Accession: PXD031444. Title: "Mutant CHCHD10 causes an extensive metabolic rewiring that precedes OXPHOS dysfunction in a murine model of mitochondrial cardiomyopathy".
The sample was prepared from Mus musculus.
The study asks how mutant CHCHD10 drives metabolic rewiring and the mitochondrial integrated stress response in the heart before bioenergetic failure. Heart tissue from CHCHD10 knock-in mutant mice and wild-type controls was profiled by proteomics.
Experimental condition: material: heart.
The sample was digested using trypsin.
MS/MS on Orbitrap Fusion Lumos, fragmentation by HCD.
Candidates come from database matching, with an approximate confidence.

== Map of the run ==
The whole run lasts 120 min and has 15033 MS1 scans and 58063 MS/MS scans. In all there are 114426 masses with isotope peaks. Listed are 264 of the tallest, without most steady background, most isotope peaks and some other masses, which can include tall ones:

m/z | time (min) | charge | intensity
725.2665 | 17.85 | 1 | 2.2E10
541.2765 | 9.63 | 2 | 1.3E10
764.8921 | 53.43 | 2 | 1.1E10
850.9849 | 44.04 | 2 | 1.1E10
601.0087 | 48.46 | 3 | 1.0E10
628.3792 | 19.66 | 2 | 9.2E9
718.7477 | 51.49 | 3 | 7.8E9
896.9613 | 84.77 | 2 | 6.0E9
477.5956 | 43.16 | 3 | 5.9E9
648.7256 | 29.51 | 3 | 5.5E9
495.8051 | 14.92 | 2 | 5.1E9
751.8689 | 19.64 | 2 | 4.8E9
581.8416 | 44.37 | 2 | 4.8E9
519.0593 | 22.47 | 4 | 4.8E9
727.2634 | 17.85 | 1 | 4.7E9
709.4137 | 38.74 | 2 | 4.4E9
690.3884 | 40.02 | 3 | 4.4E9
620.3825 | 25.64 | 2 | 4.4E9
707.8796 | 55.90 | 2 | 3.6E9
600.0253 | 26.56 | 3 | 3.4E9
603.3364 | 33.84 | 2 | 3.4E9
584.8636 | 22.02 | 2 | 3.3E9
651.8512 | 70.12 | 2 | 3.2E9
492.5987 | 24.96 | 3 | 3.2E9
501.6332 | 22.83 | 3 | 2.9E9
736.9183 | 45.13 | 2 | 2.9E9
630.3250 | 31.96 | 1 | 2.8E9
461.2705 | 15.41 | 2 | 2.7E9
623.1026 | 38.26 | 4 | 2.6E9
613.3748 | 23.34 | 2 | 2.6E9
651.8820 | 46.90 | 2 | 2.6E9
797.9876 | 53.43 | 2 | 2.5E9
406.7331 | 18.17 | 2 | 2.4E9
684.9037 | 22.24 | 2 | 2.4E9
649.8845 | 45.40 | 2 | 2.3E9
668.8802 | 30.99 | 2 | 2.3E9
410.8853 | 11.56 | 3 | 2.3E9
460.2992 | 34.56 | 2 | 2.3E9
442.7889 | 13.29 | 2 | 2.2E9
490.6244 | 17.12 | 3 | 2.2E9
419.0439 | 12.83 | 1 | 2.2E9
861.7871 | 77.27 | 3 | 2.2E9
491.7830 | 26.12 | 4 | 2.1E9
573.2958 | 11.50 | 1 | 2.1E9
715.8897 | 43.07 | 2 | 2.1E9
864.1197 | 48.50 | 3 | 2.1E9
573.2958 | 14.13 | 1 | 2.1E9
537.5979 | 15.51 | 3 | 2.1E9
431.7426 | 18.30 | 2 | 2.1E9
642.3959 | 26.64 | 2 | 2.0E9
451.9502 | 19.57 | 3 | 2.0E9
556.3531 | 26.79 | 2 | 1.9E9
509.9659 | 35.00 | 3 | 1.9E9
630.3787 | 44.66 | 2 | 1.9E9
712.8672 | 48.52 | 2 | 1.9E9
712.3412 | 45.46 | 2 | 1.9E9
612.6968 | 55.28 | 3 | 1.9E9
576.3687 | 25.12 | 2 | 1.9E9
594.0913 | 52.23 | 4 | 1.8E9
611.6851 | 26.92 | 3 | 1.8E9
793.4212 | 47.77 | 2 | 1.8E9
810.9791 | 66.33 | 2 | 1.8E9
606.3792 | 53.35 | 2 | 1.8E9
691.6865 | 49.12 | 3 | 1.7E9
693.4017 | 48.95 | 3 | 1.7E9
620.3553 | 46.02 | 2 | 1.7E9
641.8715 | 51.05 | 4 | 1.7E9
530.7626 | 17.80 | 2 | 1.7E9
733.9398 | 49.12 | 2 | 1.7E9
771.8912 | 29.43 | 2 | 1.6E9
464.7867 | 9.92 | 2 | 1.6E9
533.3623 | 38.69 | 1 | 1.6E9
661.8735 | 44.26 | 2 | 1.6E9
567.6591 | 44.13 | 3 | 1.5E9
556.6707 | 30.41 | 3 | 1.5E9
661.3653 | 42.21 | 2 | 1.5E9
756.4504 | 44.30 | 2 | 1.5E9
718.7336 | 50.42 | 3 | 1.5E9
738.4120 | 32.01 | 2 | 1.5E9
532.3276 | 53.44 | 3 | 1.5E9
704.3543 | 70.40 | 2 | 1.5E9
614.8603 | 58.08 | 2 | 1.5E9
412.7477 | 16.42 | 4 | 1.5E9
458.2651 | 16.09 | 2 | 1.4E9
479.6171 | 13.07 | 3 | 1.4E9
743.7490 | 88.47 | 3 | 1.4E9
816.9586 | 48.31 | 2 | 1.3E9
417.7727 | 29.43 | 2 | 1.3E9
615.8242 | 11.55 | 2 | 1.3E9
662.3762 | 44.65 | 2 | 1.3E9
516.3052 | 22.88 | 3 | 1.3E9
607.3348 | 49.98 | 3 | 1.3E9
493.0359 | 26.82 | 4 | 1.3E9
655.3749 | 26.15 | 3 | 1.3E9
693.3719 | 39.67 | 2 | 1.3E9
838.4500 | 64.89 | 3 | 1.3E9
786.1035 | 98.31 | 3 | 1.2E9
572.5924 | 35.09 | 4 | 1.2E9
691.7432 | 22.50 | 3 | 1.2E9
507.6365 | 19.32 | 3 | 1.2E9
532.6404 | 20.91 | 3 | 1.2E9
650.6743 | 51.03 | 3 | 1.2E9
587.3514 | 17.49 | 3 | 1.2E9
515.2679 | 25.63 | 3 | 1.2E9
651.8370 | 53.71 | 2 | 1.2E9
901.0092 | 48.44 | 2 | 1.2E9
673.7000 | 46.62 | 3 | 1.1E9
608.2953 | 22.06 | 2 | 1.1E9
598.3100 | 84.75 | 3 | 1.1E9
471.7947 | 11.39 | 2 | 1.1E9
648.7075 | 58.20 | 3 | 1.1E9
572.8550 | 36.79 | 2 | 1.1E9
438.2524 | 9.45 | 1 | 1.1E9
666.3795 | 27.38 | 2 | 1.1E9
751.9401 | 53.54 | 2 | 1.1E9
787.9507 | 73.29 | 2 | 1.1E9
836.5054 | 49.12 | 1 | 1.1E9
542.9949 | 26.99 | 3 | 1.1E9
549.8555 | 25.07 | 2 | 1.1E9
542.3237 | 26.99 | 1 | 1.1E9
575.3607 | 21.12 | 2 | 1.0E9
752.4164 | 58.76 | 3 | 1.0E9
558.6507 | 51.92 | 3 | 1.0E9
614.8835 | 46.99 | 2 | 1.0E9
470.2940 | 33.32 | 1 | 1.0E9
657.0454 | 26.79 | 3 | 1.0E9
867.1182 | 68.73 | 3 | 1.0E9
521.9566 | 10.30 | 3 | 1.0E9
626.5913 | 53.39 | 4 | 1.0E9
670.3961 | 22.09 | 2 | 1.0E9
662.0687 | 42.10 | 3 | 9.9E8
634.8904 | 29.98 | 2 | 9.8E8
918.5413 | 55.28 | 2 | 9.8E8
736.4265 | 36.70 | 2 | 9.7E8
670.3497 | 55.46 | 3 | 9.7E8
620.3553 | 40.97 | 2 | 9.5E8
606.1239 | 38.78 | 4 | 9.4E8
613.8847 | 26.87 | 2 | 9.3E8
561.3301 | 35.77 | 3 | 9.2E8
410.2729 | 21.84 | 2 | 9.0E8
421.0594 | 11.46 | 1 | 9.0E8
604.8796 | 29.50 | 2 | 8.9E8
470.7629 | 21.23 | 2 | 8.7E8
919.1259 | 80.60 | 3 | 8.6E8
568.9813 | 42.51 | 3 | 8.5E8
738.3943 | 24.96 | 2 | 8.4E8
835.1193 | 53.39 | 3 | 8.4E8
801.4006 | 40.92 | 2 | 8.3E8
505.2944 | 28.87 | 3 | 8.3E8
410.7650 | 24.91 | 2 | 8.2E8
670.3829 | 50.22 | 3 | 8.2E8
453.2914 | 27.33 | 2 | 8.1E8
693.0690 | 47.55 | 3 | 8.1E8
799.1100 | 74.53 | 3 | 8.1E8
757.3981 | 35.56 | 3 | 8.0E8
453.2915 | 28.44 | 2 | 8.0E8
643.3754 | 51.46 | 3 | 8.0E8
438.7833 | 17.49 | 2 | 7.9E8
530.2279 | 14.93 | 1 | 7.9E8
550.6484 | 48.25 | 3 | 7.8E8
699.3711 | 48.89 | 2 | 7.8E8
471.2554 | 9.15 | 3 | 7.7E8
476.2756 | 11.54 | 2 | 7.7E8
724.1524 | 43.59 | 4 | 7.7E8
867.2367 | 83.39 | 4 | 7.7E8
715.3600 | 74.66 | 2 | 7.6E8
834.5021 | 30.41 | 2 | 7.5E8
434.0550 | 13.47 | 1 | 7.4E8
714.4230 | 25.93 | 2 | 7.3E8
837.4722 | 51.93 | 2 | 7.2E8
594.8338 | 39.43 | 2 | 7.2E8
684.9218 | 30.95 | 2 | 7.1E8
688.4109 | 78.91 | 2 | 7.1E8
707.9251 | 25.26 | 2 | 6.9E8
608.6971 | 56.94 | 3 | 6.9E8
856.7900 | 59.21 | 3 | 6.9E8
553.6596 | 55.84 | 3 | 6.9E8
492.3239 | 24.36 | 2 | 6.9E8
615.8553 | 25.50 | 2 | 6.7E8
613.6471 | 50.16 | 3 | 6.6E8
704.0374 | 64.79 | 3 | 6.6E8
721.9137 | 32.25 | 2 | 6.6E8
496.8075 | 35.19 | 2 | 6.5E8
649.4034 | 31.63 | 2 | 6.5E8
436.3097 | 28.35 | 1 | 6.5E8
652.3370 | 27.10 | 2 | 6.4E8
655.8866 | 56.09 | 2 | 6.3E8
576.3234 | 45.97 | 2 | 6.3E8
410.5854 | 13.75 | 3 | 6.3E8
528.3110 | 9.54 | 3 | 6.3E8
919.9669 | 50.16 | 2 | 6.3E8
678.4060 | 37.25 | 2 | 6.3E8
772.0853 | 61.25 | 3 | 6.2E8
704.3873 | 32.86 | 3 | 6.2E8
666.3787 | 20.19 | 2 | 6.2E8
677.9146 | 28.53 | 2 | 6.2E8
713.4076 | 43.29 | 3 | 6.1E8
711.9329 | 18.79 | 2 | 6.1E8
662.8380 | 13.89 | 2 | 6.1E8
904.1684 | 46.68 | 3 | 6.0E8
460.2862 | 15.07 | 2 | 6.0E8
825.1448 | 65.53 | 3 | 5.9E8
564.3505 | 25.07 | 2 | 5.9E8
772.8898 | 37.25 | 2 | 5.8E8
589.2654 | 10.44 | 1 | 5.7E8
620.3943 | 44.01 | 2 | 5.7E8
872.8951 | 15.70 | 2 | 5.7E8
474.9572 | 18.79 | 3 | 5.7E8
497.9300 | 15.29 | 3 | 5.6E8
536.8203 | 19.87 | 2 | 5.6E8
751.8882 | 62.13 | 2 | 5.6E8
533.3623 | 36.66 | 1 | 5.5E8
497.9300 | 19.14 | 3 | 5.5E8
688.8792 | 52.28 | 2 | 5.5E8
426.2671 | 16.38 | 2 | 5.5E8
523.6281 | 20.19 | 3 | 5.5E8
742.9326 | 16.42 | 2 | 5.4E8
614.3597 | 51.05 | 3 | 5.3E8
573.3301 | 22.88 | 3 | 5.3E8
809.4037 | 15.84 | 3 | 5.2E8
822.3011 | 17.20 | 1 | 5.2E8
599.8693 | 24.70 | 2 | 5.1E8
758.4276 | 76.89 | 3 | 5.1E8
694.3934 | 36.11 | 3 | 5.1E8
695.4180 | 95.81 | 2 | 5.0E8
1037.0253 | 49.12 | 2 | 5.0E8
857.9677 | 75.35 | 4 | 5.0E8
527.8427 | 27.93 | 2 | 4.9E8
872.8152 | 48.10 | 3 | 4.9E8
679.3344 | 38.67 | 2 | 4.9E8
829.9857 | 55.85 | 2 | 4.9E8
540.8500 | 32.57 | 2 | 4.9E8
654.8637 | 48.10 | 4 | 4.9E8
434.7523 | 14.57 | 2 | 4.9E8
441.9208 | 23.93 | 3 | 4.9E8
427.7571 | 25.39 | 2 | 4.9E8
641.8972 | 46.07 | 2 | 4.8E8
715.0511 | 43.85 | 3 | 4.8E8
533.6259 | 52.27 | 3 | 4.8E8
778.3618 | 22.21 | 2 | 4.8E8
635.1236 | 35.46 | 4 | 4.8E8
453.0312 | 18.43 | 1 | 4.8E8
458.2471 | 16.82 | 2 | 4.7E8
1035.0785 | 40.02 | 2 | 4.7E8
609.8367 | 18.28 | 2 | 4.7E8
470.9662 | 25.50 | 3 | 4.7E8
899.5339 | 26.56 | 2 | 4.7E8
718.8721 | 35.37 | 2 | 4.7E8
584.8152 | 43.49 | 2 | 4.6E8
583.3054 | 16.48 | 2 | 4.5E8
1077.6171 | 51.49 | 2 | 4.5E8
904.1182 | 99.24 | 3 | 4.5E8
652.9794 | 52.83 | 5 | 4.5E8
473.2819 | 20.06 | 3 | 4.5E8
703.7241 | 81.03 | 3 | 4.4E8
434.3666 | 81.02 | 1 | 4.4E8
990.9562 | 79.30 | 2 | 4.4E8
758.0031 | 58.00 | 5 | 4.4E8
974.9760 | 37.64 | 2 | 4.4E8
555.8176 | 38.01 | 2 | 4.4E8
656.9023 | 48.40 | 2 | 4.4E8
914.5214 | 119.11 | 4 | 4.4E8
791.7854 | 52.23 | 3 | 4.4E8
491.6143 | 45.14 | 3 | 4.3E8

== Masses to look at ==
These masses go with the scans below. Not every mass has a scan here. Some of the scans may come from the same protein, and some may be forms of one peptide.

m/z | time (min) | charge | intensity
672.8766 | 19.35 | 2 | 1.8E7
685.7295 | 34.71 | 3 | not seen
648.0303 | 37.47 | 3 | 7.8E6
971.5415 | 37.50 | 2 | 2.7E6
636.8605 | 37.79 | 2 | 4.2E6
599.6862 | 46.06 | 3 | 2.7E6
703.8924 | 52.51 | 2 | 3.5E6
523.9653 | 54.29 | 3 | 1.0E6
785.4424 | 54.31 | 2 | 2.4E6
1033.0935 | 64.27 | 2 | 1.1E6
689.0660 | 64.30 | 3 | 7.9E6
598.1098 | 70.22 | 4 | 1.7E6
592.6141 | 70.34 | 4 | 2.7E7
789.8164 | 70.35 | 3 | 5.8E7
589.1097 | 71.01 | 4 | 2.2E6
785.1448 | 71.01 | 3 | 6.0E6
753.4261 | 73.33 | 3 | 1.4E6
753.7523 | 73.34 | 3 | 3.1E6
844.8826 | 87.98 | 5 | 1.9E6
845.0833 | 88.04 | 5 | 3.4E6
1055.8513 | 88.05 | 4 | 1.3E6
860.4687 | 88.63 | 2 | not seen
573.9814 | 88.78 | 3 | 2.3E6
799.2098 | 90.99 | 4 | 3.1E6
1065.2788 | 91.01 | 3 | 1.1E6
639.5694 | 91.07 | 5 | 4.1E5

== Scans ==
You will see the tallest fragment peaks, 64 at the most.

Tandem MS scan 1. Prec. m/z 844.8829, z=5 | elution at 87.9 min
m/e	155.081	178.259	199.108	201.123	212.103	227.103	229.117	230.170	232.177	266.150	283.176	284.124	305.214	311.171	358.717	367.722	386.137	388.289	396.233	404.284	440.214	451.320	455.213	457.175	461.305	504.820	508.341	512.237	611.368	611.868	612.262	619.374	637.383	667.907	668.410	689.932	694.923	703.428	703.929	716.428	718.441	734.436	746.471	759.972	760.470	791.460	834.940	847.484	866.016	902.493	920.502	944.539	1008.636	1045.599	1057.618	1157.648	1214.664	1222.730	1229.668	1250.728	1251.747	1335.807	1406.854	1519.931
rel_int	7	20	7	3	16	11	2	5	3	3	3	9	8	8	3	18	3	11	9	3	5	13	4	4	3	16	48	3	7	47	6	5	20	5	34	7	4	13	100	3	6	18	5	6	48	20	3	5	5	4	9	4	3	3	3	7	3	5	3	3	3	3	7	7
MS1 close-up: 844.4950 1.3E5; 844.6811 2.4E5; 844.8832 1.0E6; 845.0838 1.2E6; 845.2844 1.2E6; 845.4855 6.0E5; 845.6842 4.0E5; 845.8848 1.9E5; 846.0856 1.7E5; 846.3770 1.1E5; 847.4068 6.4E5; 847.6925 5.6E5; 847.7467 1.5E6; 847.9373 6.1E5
Top hit: (+304.21)-VK(+304.21)GDVDLALPNVEGDLK(+304.21)GPEIDIEGPEGK(+304.21) - near certain, 99%
Explained peaks: y1 = 451.32, y2 = 508.34, y3 = 637.38, y4 = 734.44, y4++ = 367.72, y5 = 791.46, y5++ = 396.23, y6 = 920.50, y14++ = 1045.60, b1 = 404.28, b4 = 1008.64, b4++ = 504.82, b6 = 1222.73, b6++ = 611.87, b7 = 1335.81, b7++ = 668.41, b8 = 1406.85, b8++ = 703.93, b9 = 1519.93, b9++ = 760.47, b11++ = 866.02, y3-H2O = 619.37, y4-H2O = 716.43, y4-H2O++ = 358.72, y6-H2O = 902.49, b8-H2O++ = 694.92, int GP = 155.08, int PE-CO = 199.11, int DL-CO = 201.12, int PN = 212.10, int PE = 227.10, int DL = 229.12, int GPE = 284.12, int PNV = 311.17, int PNVE = 440.21, int PEID = 455.21, int PNVEGD = 612.26, int GDLK(+304.21) = 718.44, whole tag = 305.21

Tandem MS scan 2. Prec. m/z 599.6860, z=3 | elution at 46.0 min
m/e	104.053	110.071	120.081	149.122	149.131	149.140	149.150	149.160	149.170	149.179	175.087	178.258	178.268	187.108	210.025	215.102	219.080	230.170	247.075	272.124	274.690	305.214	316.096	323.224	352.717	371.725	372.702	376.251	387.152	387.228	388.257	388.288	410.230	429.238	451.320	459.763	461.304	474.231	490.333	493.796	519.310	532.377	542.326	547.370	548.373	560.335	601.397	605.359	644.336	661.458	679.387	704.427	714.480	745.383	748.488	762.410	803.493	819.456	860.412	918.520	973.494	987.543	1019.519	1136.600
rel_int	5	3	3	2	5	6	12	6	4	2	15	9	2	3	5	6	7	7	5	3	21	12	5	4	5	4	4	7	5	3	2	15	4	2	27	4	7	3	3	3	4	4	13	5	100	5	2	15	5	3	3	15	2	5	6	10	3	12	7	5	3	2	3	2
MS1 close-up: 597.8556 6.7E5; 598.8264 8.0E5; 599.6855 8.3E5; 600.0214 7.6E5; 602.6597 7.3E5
Top hit: VK(+304.21)GDVDMSLPK(+304.21) - near certain, 99%
Explained peaks: y1 = 451.32, y2 = 548.37, y2++ = 274.69, y3 = 661.46, y4 = 748.49, b2 = 532.38, b4 = 704.43, b4++ = 352.72, b5 = 803.49, b6 = 918.52, b6++ = 459.76, b8 = 1136.60, int DV-CO = 187.11, int DV = 215.10, int MS = 219.08, int DM = 247.08, int GDV = 272.12, int GDVD = 387.15, int K(+304.21)G = 490.33, int K(+304.21)GD = 605.36, imm(M) = 104.05, whole tag = 305.21

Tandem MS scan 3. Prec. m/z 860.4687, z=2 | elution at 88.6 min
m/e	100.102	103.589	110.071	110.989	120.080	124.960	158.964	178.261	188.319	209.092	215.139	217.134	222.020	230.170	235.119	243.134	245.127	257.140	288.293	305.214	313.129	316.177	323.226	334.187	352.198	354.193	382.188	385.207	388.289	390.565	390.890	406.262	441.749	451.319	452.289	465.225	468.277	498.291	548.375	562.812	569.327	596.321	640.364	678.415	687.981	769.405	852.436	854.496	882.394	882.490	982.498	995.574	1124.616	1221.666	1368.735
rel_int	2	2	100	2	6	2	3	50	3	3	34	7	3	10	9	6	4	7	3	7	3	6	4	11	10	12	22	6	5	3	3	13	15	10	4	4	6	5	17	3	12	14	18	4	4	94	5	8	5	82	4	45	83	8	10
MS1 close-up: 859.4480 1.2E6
Top hit: (+304.21)-TYAEILEPFHPV - near certain, 99%
Explained peaks: y2 = 215.14, y3 = 352.20, y5 = 596.32, b1 = 406.26, b2 = 569.33, b3 = 640.36, b4 = 769.41, b5 = 882.49, b6 = 995.57, b7 = 1124.62, b8 = 1221.67, b9 = 1368.74, y3-H2O = 334.19, a5 = 854.50, int PF-CO = 217.13, int HP = 235.12, int EI = 243.13, int PF = 245.13, int PFH = 382.19, imm(H) = 110.07, imm(F) = 120.08, whole tag = 305.21

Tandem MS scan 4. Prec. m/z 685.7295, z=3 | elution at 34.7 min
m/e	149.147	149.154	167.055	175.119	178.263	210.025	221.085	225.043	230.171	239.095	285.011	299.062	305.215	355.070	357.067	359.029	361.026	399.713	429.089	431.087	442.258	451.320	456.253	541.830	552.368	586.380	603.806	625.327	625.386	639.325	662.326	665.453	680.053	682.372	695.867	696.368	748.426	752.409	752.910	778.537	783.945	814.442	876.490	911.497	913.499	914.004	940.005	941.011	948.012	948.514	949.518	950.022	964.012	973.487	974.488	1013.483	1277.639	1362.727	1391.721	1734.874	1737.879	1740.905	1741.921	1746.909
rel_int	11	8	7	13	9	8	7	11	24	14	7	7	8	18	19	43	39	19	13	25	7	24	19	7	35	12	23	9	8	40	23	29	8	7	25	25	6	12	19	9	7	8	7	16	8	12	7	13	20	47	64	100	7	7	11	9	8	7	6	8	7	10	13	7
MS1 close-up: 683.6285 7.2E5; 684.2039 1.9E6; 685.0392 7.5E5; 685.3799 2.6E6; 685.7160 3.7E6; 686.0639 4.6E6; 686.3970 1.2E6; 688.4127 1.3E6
Top hit: (+304.21)-GERDSQTQAILTK(+304.21) - very likely, 90%
Explained peaks: y1 = 451.32, y2 = 552.37, y3 = 665.45, y4 = 778.54, b8++ = 603.81, b9 = 1277.64, b9++ = 639.33, b10++ = 695.87, b11++ = 752.41, p-NH3+++ = 680.05, whole tag = 305.22, b10++ isotope = 696.37, b11++ isotope = 752.91

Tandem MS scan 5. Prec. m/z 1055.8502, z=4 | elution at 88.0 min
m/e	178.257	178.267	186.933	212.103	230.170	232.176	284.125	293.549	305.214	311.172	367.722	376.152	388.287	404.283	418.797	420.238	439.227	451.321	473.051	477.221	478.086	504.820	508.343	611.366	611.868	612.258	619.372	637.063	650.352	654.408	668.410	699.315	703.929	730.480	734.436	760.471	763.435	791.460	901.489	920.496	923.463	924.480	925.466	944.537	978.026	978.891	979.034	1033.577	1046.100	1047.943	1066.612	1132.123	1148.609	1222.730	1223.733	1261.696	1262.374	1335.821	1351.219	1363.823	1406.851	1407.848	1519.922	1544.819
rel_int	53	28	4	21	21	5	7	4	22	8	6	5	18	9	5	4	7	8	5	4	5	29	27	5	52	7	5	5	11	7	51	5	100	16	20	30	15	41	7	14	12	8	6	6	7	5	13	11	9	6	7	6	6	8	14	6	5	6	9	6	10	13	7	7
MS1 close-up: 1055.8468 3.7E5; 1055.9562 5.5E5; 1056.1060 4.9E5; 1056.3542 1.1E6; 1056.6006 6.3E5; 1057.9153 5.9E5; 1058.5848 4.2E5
Same neutral mass as scan 1, in a different charge state and at about the same time. Recurring here: scan 1's b9, b9++, y1, y2, y4, y4++, y5 and y6.
Top hit: (+304.21)-VK(+304.21)GDVDLALPNVEGDLK(+304.21)GPEIDIEGPEGK(+304.21) - near certain, 99%
Explained peaks: y1 = 451.32, y2 = 508.34, y4 = 734.44, y4++ = 367.72, y5 = 791.46, y6 = 920.50, y7 = 1033.58, y8 = 1148.61, y9 = 1261.70, y12 = 1544.82, b1 = 404.28, b2++ = 418.80, b4++ = 504.82, b6 = 1222.73, b6++ = 611.87, b7 = 1335.82, b7++ = 668.41, b8 = 1406.85, b8++ = 703.93, b9 = 1519.92, b9++ = 760.47, y3-H2O = 619.37, int PN = 212.10, int GPE = 284.13, int PNV = 311.17, int PNVEGD = 612.26, whole tag = 305.21, b8 isotope = 1407.85

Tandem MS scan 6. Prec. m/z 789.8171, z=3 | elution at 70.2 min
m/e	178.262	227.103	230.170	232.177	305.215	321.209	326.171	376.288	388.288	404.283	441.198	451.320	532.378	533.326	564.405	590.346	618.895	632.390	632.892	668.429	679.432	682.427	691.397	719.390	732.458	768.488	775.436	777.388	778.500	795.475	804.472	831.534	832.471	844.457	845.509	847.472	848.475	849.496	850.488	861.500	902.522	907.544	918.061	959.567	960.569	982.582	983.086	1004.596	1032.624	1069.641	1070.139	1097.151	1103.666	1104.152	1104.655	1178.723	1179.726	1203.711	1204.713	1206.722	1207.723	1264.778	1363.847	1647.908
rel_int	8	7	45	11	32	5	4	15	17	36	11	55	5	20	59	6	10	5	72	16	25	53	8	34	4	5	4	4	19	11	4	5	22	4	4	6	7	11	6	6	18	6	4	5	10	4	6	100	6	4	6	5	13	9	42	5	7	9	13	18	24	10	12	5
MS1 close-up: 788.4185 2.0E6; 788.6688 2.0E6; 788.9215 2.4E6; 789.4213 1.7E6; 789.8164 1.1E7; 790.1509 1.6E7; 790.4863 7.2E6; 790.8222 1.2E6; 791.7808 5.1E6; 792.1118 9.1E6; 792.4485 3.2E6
Top hit: (+304.21)-VEGEIK(+304.21)VPEVDIK(+304.21) - near certain, 99%
Explained peaks: y1 = 451.32, y2 = 564.41, y3 = 679.43, y4 = 778.50, y5 = 907.54, y6 = 1004.60, y7 = 1103.67, y8++ = 768.49, y11++ = 918.06, y12++ = 982.58, b1 = 404.28, b2 = 533.33, b3 = 590.35, b4 = 719.39, b5 = 832.47, b6 = 1264.78, b6++ = 632.89, b7 = 1363.85, b7++ = 682.43, b9++ = 795.48, b11++ = 902.52, a1 = 376.29, a4 = 691.40, int PE = 227.10, int VPE = 326.17, int PEVD = 441.20, int K(+304.21)V = 532.38, int GEIK(+304.21) = 732.46, whole tag = 305.22, y12++ isotope = 983.09

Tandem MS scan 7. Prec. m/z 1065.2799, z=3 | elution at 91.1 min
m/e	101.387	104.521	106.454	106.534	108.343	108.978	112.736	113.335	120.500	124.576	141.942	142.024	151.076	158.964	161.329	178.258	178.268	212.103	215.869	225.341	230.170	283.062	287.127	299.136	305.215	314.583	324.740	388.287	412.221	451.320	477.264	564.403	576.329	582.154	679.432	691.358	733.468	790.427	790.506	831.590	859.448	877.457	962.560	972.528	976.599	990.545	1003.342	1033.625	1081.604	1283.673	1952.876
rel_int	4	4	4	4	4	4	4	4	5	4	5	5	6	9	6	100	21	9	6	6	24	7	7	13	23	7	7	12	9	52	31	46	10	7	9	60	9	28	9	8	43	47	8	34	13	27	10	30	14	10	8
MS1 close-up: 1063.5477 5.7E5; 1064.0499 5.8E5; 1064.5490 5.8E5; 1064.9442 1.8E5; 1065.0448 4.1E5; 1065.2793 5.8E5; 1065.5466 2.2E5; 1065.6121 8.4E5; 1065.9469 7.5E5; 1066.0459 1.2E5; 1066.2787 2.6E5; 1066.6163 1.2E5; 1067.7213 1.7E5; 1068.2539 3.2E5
Top hit: (+304.21)-GDVDVSIPNIEGDLK(+304.21)GPSLDIK(+304.21) - near certain, 99%
Explained peaks: y1 = 451.32, y2 = 564.40, y3 = 679.43, y6 = 976.60, y7 = 1033.63, y8++ = 733.47, b2 = 477.26, b3 = 576.33, b4 = 691.36, b5 = 790.43, b6 = 877.46, b7 = 990.55, b6-H2O = 859.45, b7-H2O = 972.53, int PN = 212.10, int SIPN = 412.22, whole tag = 305.22

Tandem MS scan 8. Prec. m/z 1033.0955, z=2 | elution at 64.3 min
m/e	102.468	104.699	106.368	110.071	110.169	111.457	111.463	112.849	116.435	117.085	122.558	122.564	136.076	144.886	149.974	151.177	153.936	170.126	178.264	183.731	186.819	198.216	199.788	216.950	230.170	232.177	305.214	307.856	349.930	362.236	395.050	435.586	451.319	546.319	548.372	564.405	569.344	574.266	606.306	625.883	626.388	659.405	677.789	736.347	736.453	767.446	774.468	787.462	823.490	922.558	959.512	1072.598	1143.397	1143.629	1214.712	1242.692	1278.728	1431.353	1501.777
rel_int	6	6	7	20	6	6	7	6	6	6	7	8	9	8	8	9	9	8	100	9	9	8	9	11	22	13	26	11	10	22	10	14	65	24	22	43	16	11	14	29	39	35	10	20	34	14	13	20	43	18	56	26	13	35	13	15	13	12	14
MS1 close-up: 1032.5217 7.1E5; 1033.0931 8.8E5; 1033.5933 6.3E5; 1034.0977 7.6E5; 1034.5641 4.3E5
Top hit: (+304.21)-GPSLQGDLAVSGDIK(+304.21) - near certain, 99%
Explained peaks: y1 = 451.32, y2 = 564.41, y4 = 736.45, y5 = 823.49, y6 = 922.56, y10 = 1278.73, b1 = 362.24, b3 = 546.32, b4 = 659.41, b5 = 787.46, b7 = 959.51, b8 = 1072.60, b9 = 1143.63, b10 = 1242.69, b13 = 1501.78, a10 = 1214.71, whole tag = 305.21

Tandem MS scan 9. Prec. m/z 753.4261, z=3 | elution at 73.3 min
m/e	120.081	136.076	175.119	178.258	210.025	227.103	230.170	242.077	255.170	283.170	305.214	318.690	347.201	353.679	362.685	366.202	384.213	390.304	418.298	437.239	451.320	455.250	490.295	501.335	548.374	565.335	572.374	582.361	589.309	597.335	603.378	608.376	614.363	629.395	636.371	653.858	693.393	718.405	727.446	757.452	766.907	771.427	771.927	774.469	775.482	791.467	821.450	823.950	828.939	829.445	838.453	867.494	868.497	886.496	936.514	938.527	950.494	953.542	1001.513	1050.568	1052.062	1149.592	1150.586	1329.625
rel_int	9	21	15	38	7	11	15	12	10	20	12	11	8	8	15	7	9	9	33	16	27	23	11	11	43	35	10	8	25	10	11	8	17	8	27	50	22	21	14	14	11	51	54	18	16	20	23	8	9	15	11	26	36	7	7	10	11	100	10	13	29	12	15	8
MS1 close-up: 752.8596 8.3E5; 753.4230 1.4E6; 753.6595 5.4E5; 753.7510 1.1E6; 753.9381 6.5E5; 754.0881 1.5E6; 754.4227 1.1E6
Top hit: (+304.21)-NALNGIRFDPEIPQTLR - very likely, 90%
Explained peaks: y1 = 175.12, y5 = 614.36, y6 = 727.45, y8 = 953.54, y13++ = 771.43, b2 = 490.30, b3 = 603.38, y5-NH3 = 597.34, y8-NH3 = 936.51, y9-H2O = 1050.57, int PEIP = 437.24, imm(F) = 120.08, whole tag = 305.21, y13++ isotope = 771.93

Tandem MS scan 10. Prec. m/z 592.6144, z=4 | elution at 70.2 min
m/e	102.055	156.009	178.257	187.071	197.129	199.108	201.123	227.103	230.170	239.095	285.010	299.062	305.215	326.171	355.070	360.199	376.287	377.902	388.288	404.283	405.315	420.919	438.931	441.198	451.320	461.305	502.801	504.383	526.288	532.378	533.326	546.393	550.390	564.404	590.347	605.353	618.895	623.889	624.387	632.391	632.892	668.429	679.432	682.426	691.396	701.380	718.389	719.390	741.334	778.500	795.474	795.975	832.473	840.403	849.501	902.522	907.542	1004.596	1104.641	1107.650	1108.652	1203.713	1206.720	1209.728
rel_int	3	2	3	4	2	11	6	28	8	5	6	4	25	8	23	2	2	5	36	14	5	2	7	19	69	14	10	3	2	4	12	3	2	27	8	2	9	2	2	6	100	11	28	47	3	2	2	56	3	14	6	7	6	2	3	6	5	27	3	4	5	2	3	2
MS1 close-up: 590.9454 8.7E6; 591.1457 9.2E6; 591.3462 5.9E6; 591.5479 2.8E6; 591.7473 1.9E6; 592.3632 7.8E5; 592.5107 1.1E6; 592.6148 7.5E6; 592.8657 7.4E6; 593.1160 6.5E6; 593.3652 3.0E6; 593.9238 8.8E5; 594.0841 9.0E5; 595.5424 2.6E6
Same neutral mass as scan 6, at another charge and at about the same time. Shared peaks include scan 6's b9++, b11++, y1, y2, y3, y4, y5 and y6.
Top hit: (+304.21)-VEGEIK(+304.21)VPEVDIK(+304.21) - near certain, 99%
Explained peaks: y1 = 451.32, y2 = 564.40, y3 = 679.43, y4 = 778.50, y5 = 907.54, y6 = 1004.60, y6++ = 502.80, b1 = 404.28, b2 = 533.33, b3 = 590.35, b4 = 719.39, b5 = 832.47, b6++ = 632.89, b7++ = 682.43, b9++ = 795.47, b11++ = 902.52, y2-H2O = 546.39, b4-H2O = 701.38, b6-H2O++ = 623.89, a1 = 376.29, a4 = 691.40, int EG = 187.07, int VP = 197.13, int PE-CO = 199.11, int PE = 227.10, int VPE = 326.17, int PEVD = 441.20, int K(+304.21)V-CO = 504.38, int K(+304.21)V = 532.38, imm(E) = 102.06, whole tag = 305.22, b6-H2O++ isotope = 624.39, b9++ isotope = 795.98

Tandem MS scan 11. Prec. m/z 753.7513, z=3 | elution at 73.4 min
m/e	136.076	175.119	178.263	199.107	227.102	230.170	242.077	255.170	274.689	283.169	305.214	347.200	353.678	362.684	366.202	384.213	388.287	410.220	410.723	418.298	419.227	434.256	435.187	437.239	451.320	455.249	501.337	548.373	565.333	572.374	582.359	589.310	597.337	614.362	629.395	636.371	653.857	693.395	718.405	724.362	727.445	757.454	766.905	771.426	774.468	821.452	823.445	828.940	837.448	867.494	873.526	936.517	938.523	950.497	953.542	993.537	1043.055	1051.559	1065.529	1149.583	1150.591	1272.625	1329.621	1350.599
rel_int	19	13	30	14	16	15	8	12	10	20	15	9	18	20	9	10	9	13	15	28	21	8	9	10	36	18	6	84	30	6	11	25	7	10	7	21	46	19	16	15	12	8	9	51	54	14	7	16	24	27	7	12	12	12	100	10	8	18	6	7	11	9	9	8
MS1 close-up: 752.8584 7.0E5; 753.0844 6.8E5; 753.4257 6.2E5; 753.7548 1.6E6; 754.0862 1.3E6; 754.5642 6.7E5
Against scan 9, this peptide measures about 0.98 Da heavier. Shared peaks include scan 9's y1, y5, y6, y8 and y13++.
Top hit: (+304.21)-NALN(+0.98)GIRFDPEIPQTLR - likely, 80% or something else - long shot, 20%
Explained peaks: y1 = 175.12, y5 = 614.36, y6 = 727.45, y8 = 953.54, y13++ = 771.43, y14++ = 828.94, b4 = 718.41, b9++ = 653.86, b11++ = 766.91, b12++ = 823.45, y5-NH3 = 597.34, y8-NH3 = 936.52, int PEIP = 437.24, whole tag = 305.21

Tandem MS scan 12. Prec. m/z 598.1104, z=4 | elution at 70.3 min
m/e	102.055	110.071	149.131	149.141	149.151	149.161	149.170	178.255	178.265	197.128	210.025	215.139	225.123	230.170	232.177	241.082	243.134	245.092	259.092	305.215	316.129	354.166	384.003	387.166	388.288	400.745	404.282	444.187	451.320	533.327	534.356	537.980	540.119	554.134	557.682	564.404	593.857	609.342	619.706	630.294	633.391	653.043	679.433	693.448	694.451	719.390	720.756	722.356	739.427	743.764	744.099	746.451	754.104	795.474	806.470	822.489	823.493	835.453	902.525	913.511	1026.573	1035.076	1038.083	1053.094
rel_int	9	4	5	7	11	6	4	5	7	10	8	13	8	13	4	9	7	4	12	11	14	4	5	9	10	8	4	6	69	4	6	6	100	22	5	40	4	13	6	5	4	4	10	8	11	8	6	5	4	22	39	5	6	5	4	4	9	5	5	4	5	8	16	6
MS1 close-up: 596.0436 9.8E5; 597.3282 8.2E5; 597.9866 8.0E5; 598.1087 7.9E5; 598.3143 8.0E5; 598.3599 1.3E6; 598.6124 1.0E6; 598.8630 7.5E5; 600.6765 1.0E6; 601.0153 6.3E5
Against scan 6, the neutral mass is about 21.98 Da heavier. The peaks in common include scan 6's b1, b2, b4, y1, y2 and y3. Moved by the same mass, divided by the ion's charge: scan 6's b9++ to 806.47, b11++ to 913.51, y6 to 1026.57.
Top hit: (+304.21)-VEGEIK(+304.21)VPEVDIK(+304.21) and a sodium ion in place of a proton (+21.982 Da), position not fixed by the fragments - very likely, 90%
Explained peaks: y1 = 451.32, y2 = 564.40, y3 = 679.43, y6 = 1026.57, y9+++ = 557.68, y11+++ = 619.71, b1 = 404.28, b2 = 533.33, b4 = 719.39, b9++ = 806.47, b11++ = 913.51, p-NH3++++ = 593.86, imm(E) = 102.06, whole tag = 305.22

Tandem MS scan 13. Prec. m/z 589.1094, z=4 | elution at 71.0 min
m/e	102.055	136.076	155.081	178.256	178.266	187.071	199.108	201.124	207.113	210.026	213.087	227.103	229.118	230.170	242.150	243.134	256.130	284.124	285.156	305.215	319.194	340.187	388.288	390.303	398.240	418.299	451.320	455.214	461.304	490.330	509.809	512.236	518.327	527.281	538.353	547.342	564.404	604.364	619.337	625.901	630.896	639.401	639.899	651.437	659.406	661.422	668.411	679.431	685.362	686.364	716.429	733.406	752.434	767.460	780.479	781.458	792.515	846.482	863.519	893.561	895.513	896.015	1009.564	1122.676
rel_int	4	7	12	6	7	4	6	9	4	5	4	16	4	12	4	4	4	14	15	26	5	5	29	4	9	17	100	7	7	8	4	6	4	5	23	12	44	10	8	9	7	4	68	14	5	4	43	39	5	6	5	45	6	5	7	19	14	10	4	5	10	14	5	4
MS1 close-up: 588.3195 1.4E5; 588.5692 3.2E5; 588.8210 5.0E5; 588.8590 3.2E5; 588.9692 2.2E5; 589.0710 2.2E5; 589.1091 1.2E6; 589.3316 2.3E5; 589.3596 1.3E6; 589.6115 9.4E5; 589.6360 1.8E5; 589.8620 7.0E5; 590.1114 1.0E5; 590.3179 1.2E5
Top hit: (+304.21)-IEGELK(+304.21)GPELDLK(+304.21) - near certain, 99%
Explained peaks: y1 = 451.32, y2 = 564.40, y3 = 679.43, y4 = 792.52, y6++ = 509.81, b1 = 418.30, b2 = 547.34, b3 = 604.36, b4 = 733.41, b5 = 846.48, b6++ = 639.90, b7++ = 668.41, b9++ = 781.46, b11++ = 895.51, y3-H2O = 661.42, b6-H2O++ = 630.90, b7-H2O++ = 659.41, a1 = 390.30, int GP = 155.08, int EG = 187.07, int PE-CO = 199.11, int LD-CO = 201.12, int PE = 227.10, int LD = 229.12, int EL = 243.13, int GPE = 284.12, int PEL = 340.19, int PELD = 455.21, int K(+304.21)G = 490.33, int K(+304.21)GPE = 716.43, imm(E) = 102.06, whole tag = 305.22, b11++ isotope = 896.02

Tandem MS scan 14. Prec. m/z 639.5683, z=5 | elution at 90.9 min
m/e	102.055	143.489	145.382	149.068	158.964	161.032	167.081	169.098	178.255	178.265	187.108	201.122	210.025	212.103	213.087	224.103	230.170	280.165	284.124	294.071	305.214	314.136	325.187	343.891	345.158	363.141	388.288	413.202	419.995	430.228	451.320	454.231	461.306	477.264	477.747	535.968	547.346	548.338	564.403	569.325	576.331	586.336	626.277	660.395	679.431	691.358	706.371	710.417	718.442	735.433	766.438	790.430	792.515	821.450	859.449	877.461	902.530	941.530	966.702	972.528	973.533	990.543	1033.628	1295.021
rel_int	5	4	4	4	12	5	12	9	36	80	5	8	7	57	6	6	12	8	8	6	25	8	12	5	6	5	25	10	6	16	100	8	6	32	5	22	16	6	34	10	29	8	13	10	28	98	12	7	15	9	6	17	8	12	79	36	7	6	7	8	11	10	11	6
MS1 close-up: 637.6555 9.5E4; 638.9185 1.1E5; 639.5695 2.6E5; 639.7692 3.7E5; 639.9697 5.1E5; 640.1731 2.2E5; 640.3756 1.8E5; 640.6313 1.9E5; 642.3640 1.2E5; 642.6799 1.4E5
The same neutral mass as scan 7, at another charge and at about the same time. The peaks in common include that scan's b4, b5, b6, b7, y1, y2, y3 and y7.
Top hit: (+304.21)-GDVDVSIPNIEGDLK(+304.21)GPSLDIK(+304.21) - near certain, 99%
Explained peaks: y1 = 451.32, y2 = 564.40, y3 = 679.43, y4 = 792.52, y7 = 1033.63, y15+++ = 735.43, b2 = 477.26, b3 = 576.33, b4 = 691.36, b5 = 790.43, b6 = 877.46, b7 = 990.54, b6-H2O = 859.45, b7-H2O = 972.53, a3 = 548.34, int VS-H2O = 169.10, int VS = 187.11, int SI = 201.12, int PN = 212.10, int IPN = 325.19, int PSLD = 413.20, int PNIE = 454.23, int PNIEGD = 626.28, int GDLK(+304.21) = 718.44, imm(E) = 102.06, whole tag = 305.21

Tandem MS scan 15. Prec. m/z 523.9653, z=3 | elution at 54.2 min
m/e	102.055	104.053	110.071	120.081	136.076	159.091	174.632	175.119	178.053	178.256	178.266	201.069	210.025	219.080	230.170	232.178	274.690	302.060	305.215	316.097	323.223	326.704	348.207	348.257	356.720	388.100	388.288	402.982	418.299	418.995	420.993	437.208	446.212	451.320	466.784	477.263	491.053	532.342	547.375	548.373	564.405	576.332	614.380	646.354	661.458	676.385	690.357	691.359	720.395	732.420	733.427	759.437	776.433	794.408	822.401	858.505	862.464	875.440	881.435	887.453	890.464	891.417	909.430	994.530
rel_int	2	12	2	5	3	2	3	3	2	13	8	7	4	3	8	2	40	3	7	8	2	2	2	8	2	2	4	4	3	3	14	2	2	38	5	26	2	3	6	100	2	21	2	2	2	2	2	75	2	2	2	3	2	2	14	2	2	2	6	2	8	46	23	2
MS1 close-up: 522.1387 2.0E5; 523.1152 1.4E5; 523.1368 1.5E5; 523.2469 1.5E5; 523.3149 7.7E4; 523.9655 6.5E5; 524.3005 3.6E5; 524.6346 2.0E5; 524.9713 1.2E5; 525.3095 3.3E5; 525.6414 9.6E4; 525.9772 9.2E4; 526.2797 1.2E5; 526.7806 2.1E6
Compared with scan 2, the neutral mass is about 227.16 Da lighter. The peaks in common include that scan's y1, y2, y2++ and y3. Moved by the same mass: scan 2's b4 to 477.26 (b2 here), b5 to 576.33 (b3 here), b6 to 691.36 (b4 here), b8 to 909.43 (b6 here).
Top hit: (+304.21)-GDVDMSLPK(+304.21) - near certain, 99%
Explained peaks: y1 = 451.32, y2 = 548.37, y2++ = 274.69, y3 = 661.46, b2 = 477.26, b3 = 576.33, b4 = 691.36, b5 = 822.40, b6 = 909.43, b6-H2O = 891.42, a5 = 794.41, a6 = 881.44, int MS-H2O = 201.07, int MS = 219.08, imm(M) = 104.05, whole tag = 305.22

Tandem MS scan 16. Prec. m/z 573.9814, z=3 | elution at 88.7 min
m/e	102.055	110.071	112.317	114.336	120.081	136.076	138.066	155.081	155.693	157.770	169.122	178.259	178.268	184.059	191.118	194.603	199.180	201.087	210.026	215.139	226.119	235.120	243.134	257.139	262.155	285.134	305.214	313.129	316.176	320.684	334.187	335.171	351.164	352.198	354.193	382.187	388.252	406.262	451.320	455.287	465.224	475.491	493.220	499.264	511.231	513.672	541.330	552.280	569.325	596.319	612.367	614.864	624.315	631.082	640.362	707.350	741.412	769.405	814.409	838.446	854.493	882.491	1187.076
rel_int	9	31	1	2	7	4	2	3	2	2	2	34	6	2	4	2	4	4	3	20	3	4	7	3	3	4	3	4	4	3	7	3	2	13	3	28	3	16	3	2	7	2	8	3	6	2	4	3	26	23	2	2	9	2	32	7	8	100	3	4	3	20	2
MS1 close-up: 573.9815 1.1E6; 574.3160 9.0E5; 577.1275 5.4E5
Same neutral mass as scan 3, at another charge and at about the same time. The peaks in common include that scan's b1, b2, b3, b4, b5, y2, y3 and y5.
Top hit: (+304.21)-TYAEILEPFHPV - near certain, 99%
Explained peaks: y2 = 215.14, y3 = 352.20, y4 = 499.26, y5 = 596.32, y7 = 838.45, b1 = 406.26, b2 = 569.33, b3 = 640.36, b4 = 769.41, b5 = 882.49, y3-H2O = 334.19, y6-H2O = 707.35, a2 = 541.33, a3 = 612.37, a4 = 741.41, a5 = 854.49, int AE = 201.09, int HP = 235.12, int EI = 243.13, int FH-CO = 257.14, int FH = 285.13, int PFH = 382.19, int EPFH = 511.23, imm(E) = 102.06, imm(H) = 110.07, imm(F) = 120.08, imm(Y) = 136.08, whole tag = 305.21

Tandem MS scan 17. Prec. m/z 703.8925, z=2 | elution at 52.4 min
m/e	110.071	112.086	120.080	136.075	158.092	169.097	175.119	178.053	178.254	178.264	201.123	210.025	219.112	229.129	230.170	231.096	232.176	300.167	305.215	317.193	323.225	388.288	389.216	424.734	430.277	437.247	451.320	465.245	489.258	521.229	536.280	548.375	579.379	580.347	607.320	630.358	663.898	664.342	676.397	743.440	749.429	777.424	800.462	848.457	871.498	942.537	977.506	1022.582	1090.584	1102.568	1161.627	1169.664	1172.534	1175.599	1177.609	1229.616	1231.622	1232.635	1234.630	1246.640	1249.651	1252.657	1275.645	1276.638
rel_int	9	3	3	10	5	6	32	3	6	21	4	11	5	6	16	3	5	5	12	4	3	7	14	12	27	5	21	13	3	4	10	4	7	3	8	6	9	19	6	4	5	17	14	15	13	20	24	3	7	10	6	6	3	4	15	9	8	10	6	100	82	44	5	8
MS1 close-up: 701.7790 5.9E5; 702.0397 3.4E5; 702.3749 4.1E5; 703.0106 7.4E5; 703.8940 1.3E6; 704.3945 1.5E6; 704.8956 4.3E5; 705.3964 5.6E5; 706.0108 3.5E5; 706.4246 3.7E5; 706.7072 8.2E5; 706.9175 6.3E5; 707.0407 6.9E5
Top hit: (+304.21)-C(+57.02)AAGLAELAAR - near certain, 99%
Explained peaks: y1 = 175.12, y3 = 317.19, y4 = 430.28, y6 = 630.36, y7 = 743.44, y8 = 800.46, y9 = 871.50, y10 = 942.54, b1 = 465.25, b2 = 536.28, b3 = 607.32, b4 = 664.34, b5 = 777.42, b6 = 848.46, b7 = 977.51, b8 = 1090.58, b9 = 1161.63, y1-NH3 = 158.09, y2-NH3 = 229.13, y3-NH3 = 300.17, a1 = 437.25, a5 = 749.43, imm(R-NH3) = 112.09, whole tag = 305.22

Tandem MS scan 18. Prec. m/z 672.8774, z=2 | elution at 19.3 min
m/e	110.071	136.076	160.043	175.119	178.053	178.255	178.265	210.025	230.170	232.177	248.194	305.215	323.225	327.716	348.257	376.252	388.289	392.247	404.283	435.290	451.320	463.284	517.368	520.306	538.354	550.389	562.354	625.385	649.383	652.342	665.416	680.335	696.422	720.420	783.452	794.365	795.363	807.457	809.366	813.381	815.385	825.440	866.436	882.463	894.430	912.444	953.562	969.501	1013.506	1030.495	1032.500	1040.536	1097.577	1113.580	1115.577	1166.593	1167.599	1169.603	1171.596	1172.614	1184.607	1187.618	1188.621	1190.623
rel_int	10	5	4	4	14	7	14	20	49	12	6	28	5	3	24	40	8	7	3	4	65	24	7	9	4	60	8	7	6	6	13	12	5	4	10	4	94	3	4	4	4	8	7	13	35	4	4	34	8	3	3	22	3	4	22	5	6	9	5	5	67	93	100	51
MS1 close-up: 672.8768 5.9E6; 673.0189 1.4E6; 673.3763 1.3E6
Top hit: (+304.21)-ASGC(+57.02)DVK(+304.21) - near certain, 99%
Explained peaks: y1 = 451.32, y2 = 550.39, y3 = 665.42, y4 = 825.44, y5 = 882.46, y6 = 969.50, b1 = 376.25, b2 = 463.28, b3 = 520.31, b4 = 680.34, b5 = 795.36, b6 = 894.43, a1 = 348.26, a2 = 435.29, a4 = 652.34, a6 = 866.44, whole tag = 305.22
Probably mixed in: (+304.21)-SAVSASSK(+304.21), charge 2, m/z 672.90; its peaks: y2 = 538.35, b3 = 562.35, y3 = 625.39, b4 = 649.38, y4 = 696.42, b5 = 720.42, y5 = 783.45, b6 = 807.46, y7 = 953.56

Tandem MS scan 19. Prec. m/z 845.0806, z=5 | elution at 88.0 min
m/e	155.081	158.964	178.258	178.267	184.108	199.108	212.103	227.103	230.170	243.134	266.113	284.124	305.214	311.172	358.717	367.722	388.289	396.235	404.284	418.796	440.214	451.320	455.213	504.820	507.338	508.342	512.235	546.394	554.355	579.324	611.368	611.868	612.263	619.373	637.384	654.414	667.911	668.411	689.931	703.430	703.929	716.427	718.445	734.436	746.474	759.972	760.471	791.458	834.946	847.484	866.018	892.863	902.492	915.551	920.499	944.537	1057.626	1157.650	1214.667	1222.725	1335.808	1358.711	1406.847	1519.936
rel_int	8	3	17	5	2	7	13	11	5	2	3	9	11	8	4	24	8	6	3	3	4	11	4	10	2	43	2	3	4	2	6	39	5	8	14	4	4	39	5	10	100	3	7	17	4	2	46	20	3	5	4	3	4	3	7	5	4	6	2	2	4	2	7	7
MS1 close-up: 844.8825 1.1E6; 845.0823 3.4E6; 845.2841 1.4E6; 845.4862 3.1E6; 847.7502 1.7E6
Top hit: (+304.21)-VK(+304.21)GDVDLALPNVEGDLK(+304.21)GPEIDIEGPEGK(+304.21) at M+1 - very likely, 95%
Explained peaks: y1 = 451.32, y2 = 508.34, y3 = 637.38, y4 = 734.44, y4++ = 367.72, y5 = 791.46, y5++ = 396.24, y6 = 920.50, b1 = 404.28, b2++ = 418.80, b4++ = 504.82, b5++ = 554.36, b6 = 1222.73, b6++ = 611.87, b7 = 1335.81, b7++ = 668.41, b8 = 1406.85, b8++ = 703.93, b9 = 1519.94, b9++ = 760.47, b11++ = 866.02, b12++ = 915.55, b17+++ = 892.86, y3-H2O = 619.37, y4-H2O = 716.43, y4-H2O++ = 358.72, y6-H2O = 902.49, int GP = 155.08, int PN-CO = 184.11, int PE-CO = 199.11, int PN = 212.10, int PE = 227.10, int EI = 243.13, int GPE-H2O = 266.11, int GPE = 284.12, int PNV = 311.17, int PNVE = 440.21, int PEID = 455.21, int LK(+304.21) = 546.39, int PNVEGD = 612.26, int GDLK(+304.21) = 718.45, whole tag = 305.21

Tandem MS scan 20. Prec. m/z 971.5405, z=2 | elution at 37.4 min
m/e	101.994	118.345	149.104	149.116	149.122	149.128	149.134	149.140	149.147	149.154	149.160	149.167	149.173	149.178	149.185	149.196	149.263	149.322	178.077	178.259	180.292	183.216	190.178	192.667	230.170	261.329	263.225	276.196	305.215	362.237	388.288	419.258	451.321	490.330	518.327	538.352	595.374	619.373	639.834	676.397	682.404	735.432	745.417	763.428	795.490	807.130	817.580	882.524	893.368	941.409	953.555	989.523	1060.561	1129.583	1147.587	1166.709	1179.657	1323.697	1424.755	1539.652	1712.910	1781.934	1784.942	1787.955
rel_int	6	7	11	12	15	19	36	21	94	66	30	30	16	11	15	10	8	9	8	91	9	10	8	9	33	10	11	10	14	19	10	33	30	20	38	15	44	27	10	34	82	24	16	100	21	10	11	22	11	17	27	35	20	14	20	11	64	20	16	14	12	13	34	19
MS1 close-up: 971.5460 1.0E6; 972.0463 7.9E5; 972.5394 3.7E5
Top hit: (+304.21)-GGVTGSPEASISGSK(+304.21) - near certain, 99%
Explained peaks: y1 = 451.32, y2 = 538.35, y3 = 595.37, y4 = 682.40, y5 = 795.49, y6 = 882.52, y7 = 953.56, y9 = 1179.66, y11 = 1323.70, y12 = 1424.76, b1 = 362.24, b2 = 419.26, b3 = 518.33, b4 = 619.37, b5 = 676.40, b6 = 763.43, b8 = 989.52, b9 = 1060.56, b10 = 1147.59, b6-H2O = 745.42, b10-H2O = 1129.58, a3 = 490.33, a6 = 735.43, whole tag = 305.22

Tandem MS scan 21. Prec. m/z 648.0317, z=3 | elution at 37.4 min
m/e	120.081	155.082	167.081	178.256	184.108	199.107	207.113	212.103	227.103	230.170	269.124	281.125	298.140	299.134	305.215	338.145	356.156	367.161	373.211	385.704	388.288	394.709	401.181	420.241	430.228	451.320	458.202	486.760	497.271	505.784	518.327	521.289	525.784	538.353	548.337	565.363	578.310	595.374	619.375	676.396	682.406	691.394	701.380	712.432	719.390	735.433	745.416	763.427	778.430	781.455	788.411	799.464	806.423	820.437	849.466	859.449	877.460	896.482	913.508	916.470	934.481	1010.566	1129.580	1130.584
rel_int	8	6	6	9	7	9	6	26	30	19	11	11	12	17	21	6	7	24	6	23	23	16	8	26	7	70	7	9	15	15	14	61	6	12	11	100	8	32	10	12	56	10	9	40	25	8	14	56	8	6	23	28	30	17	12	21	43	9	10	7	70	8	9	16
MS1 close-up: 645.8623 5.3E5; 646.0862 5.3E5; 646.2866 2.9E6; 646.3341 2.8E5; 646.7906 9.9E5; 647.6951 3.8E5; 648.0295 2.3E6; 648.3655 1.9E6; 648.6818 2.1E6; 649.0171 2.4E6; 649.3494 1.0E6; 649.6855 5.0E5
Same neutral mass as scan 20, at another charge and at about the same time. The peaks in common include scan 20's b3, b4, b5, b6, y1, y2, y3 and y4.
Top hit: (+304.21)-GGVTGSPEASISGSK(+304.21) - near certain, 99%
Explained peaks: y1 = 451.32, y2 = 538.35, y3 = 595.37, y4 = 682.41, b3 = 518.33, b4 = 619.38, b5 = 676.40, b6 = 763.43, b6-H2O = 745.42, b10-H2O = 1129.58, a6 = 735.43, int PEA = 298.14, whole tag = 305.22
Probably mixed in: (+304.21)-DTPTSAGPNSFNK(+304.21), charge 3, m/z 648.68; its peaks: b2 = 521.29, y2 = 565.36, y3 = 712.43, b4 = 719.39, y4 = 799.46, b5 = 806.42, b6 = 877.46, y5 = 913.51, b7 = 934.48, y6 = 1010.57

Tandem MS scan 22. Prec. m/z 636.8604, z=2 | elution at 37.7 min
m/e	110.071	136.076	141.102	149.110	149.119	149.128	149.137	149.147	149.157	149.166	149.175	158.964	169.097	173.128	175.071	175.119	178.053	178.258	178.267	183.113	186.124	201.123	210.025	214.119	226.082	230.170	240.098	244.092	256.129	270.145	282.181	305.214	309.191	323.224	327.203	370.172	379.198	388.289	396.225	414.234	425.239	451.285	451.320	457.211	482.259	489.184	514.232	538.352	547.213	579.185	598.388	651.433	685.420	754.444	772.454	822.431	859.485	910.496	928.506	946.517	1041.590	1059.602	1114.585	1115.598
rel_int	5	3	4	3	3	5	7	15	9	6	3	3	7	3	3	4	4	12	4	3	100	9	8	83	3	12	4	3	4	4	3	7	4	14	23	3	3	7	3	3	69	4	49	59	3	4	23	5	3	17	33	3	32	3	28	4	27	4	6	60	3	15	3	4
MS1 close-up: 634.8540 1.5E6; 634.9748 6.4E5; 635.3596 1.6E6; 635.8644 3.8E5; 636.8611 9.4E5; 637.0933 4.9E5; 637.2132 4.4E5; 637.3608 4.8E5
Top hit: NVISSSSFK(+304.21) - near certain, 99%
Explained peaks: y1 = 451.32, y2 = 598.39, y3 = 685.42, y4 = 772.45, y5 = 859.49, y6 = 946.52, y7 = 1059.60, b2 = 214.12, b3 = 327.20, b4 = 414.23, y4-H2O = 754.44, y6-H2O = 928.51, y7-H2O = 1041.59, b3-H2O = 309.19, b4-H2O = 396.23, a2 = 186.12, int IS-CO = 173.13, int SS = 175.07, int IS-H2O = 183.11, int IS = 201.12, whole tag = 305.21

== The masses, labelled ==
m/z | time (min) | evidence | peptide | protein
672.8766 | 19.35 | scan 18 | (+304.21)-ASGC(+57.02)DVK(+304.21) | Ahnak
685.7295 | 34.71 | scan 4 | (+304.21)-GERDSQTQAILTK(+304.21) | Gps1
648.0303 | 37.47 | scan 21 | (+304.21)-GGVTGSPEASISGSK(+304.21) | Ahnak
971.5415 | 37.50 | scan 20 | (+304.21)-GGVTGSPEASISGSK(+304.21) | Ahnak
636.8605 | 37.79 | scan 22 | NVISSSSFK(+304.21) | Gps1
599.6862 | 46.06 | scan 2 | VK(+304.21)GDVDMSLPK(+304.21) | Ahnak
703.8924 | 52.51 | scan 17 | (+304.21)-C(+57.02)AAGLAELAAR | Gps1
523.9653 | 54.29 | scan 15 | (+304.21)-GDVDMSLPK(+304.21) | Ahnak
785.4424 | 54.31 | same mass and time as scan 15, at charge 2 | (+304.21)-GDVDMSLPK(+304.21) | Ahnak
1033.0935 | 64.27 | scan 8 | (+304.21)-GPSLQGDLAVSGDIK(+304.21) | Ahnak
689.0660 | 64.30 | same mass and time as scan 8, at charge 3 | (+304.21)-GPSLQGDLAVSGDIK(+304.21) | Ahnak
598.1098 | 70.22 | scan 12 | (+304.21)-VEGEIK(+304.21)VPEVDIK(+304.21) + a sodium ion in place of a proton (+21.982 Da) (site open) | Ahnak
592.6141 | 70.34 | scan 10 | (+304.21)-VEGEIK(+304.21)VPEVDIK(+304.21) | Ahnak
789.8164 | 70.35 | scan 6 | (+304.21)-VEGEIK(+304.21)VPEVDIK(+304.21) | Ahnak
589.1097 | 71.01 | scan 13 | (+304.21)-IEGELK(+304.21)GPELDLK(+304.21) | Ahnak
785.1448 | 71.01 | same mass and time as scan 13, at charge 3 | (+304.21)-IEGELK(+304.21)GPELDLK(+304.21) | Ahnak
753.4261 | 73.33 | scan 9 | (+304.21)-NALNGIRFDPEIPQTLR | Rbpms
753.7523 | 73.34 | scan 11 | (+304.21)-NALN(+0.98)GIRFDPEIPQTLR (uncertain) | Rbpms, if the peptide is right
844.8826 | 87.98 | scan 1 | (+304.21)-VK(+304.21)GDVDLALPNVEGDLK(+304.21)GPEIDIEGPEGK(+304.21) | Ahnak
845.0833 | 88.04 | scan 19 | (+304.21)-VK(+304.21)GDVDLALPNVEGDLK(+304.21)GPEIDIEGPEGK(+304.21) at M+1 | Ahnak
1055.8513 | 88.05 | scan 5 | (+304.21)-VK(+304.21)GDVDLALPNVEGDLK(+304.21)GPEIDIEGPEGK(+304.21) | Ahnak
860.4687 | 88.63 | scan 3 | (+304.21)-TYAEILEPFHPV | Ndufc2
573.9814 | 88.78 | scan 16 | (+304.21)-TYAEILEPFHPV | Ndufc2
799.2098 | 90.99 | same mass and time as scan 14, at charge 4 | (+304.21)-GDVDVSIPNIEGDLK(+304.21)GPSLDIK(+304.21) | Ahnak
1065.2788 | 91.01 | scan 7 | (+304.21)-GDVDVSIPNIEGDLK(+304.21)GPSLDIK(+304.21) | Ahnak
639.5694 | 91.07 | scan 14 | (+304.21)-GDVDVSIPNIEGDLK(+304.21)GPSLDIK(+304.21) | Ahnak

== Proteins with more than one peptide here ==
- Scans 1, 2, 5, 6, 7, 8, 10, 12, 13, 14, 15, 18, 19, 20 and 21: 9 peptides of AHNAK nucleoprotein (Ahnak, E9Q616). These scans cover residues 2321-2333, 2590-2602, 2833-2843, 2963-2984, 4251-4279, 5147-5161, 5279-5285 and 5499-5513 of its 5656 residues.
- Scans 4, 17 and 22: 3 peptides of COP9 signalosome complex subunit 1 (Gps1, Q99LD4). These scans cover residues 216-228, 231-241 and 289-297 of its 471 residues.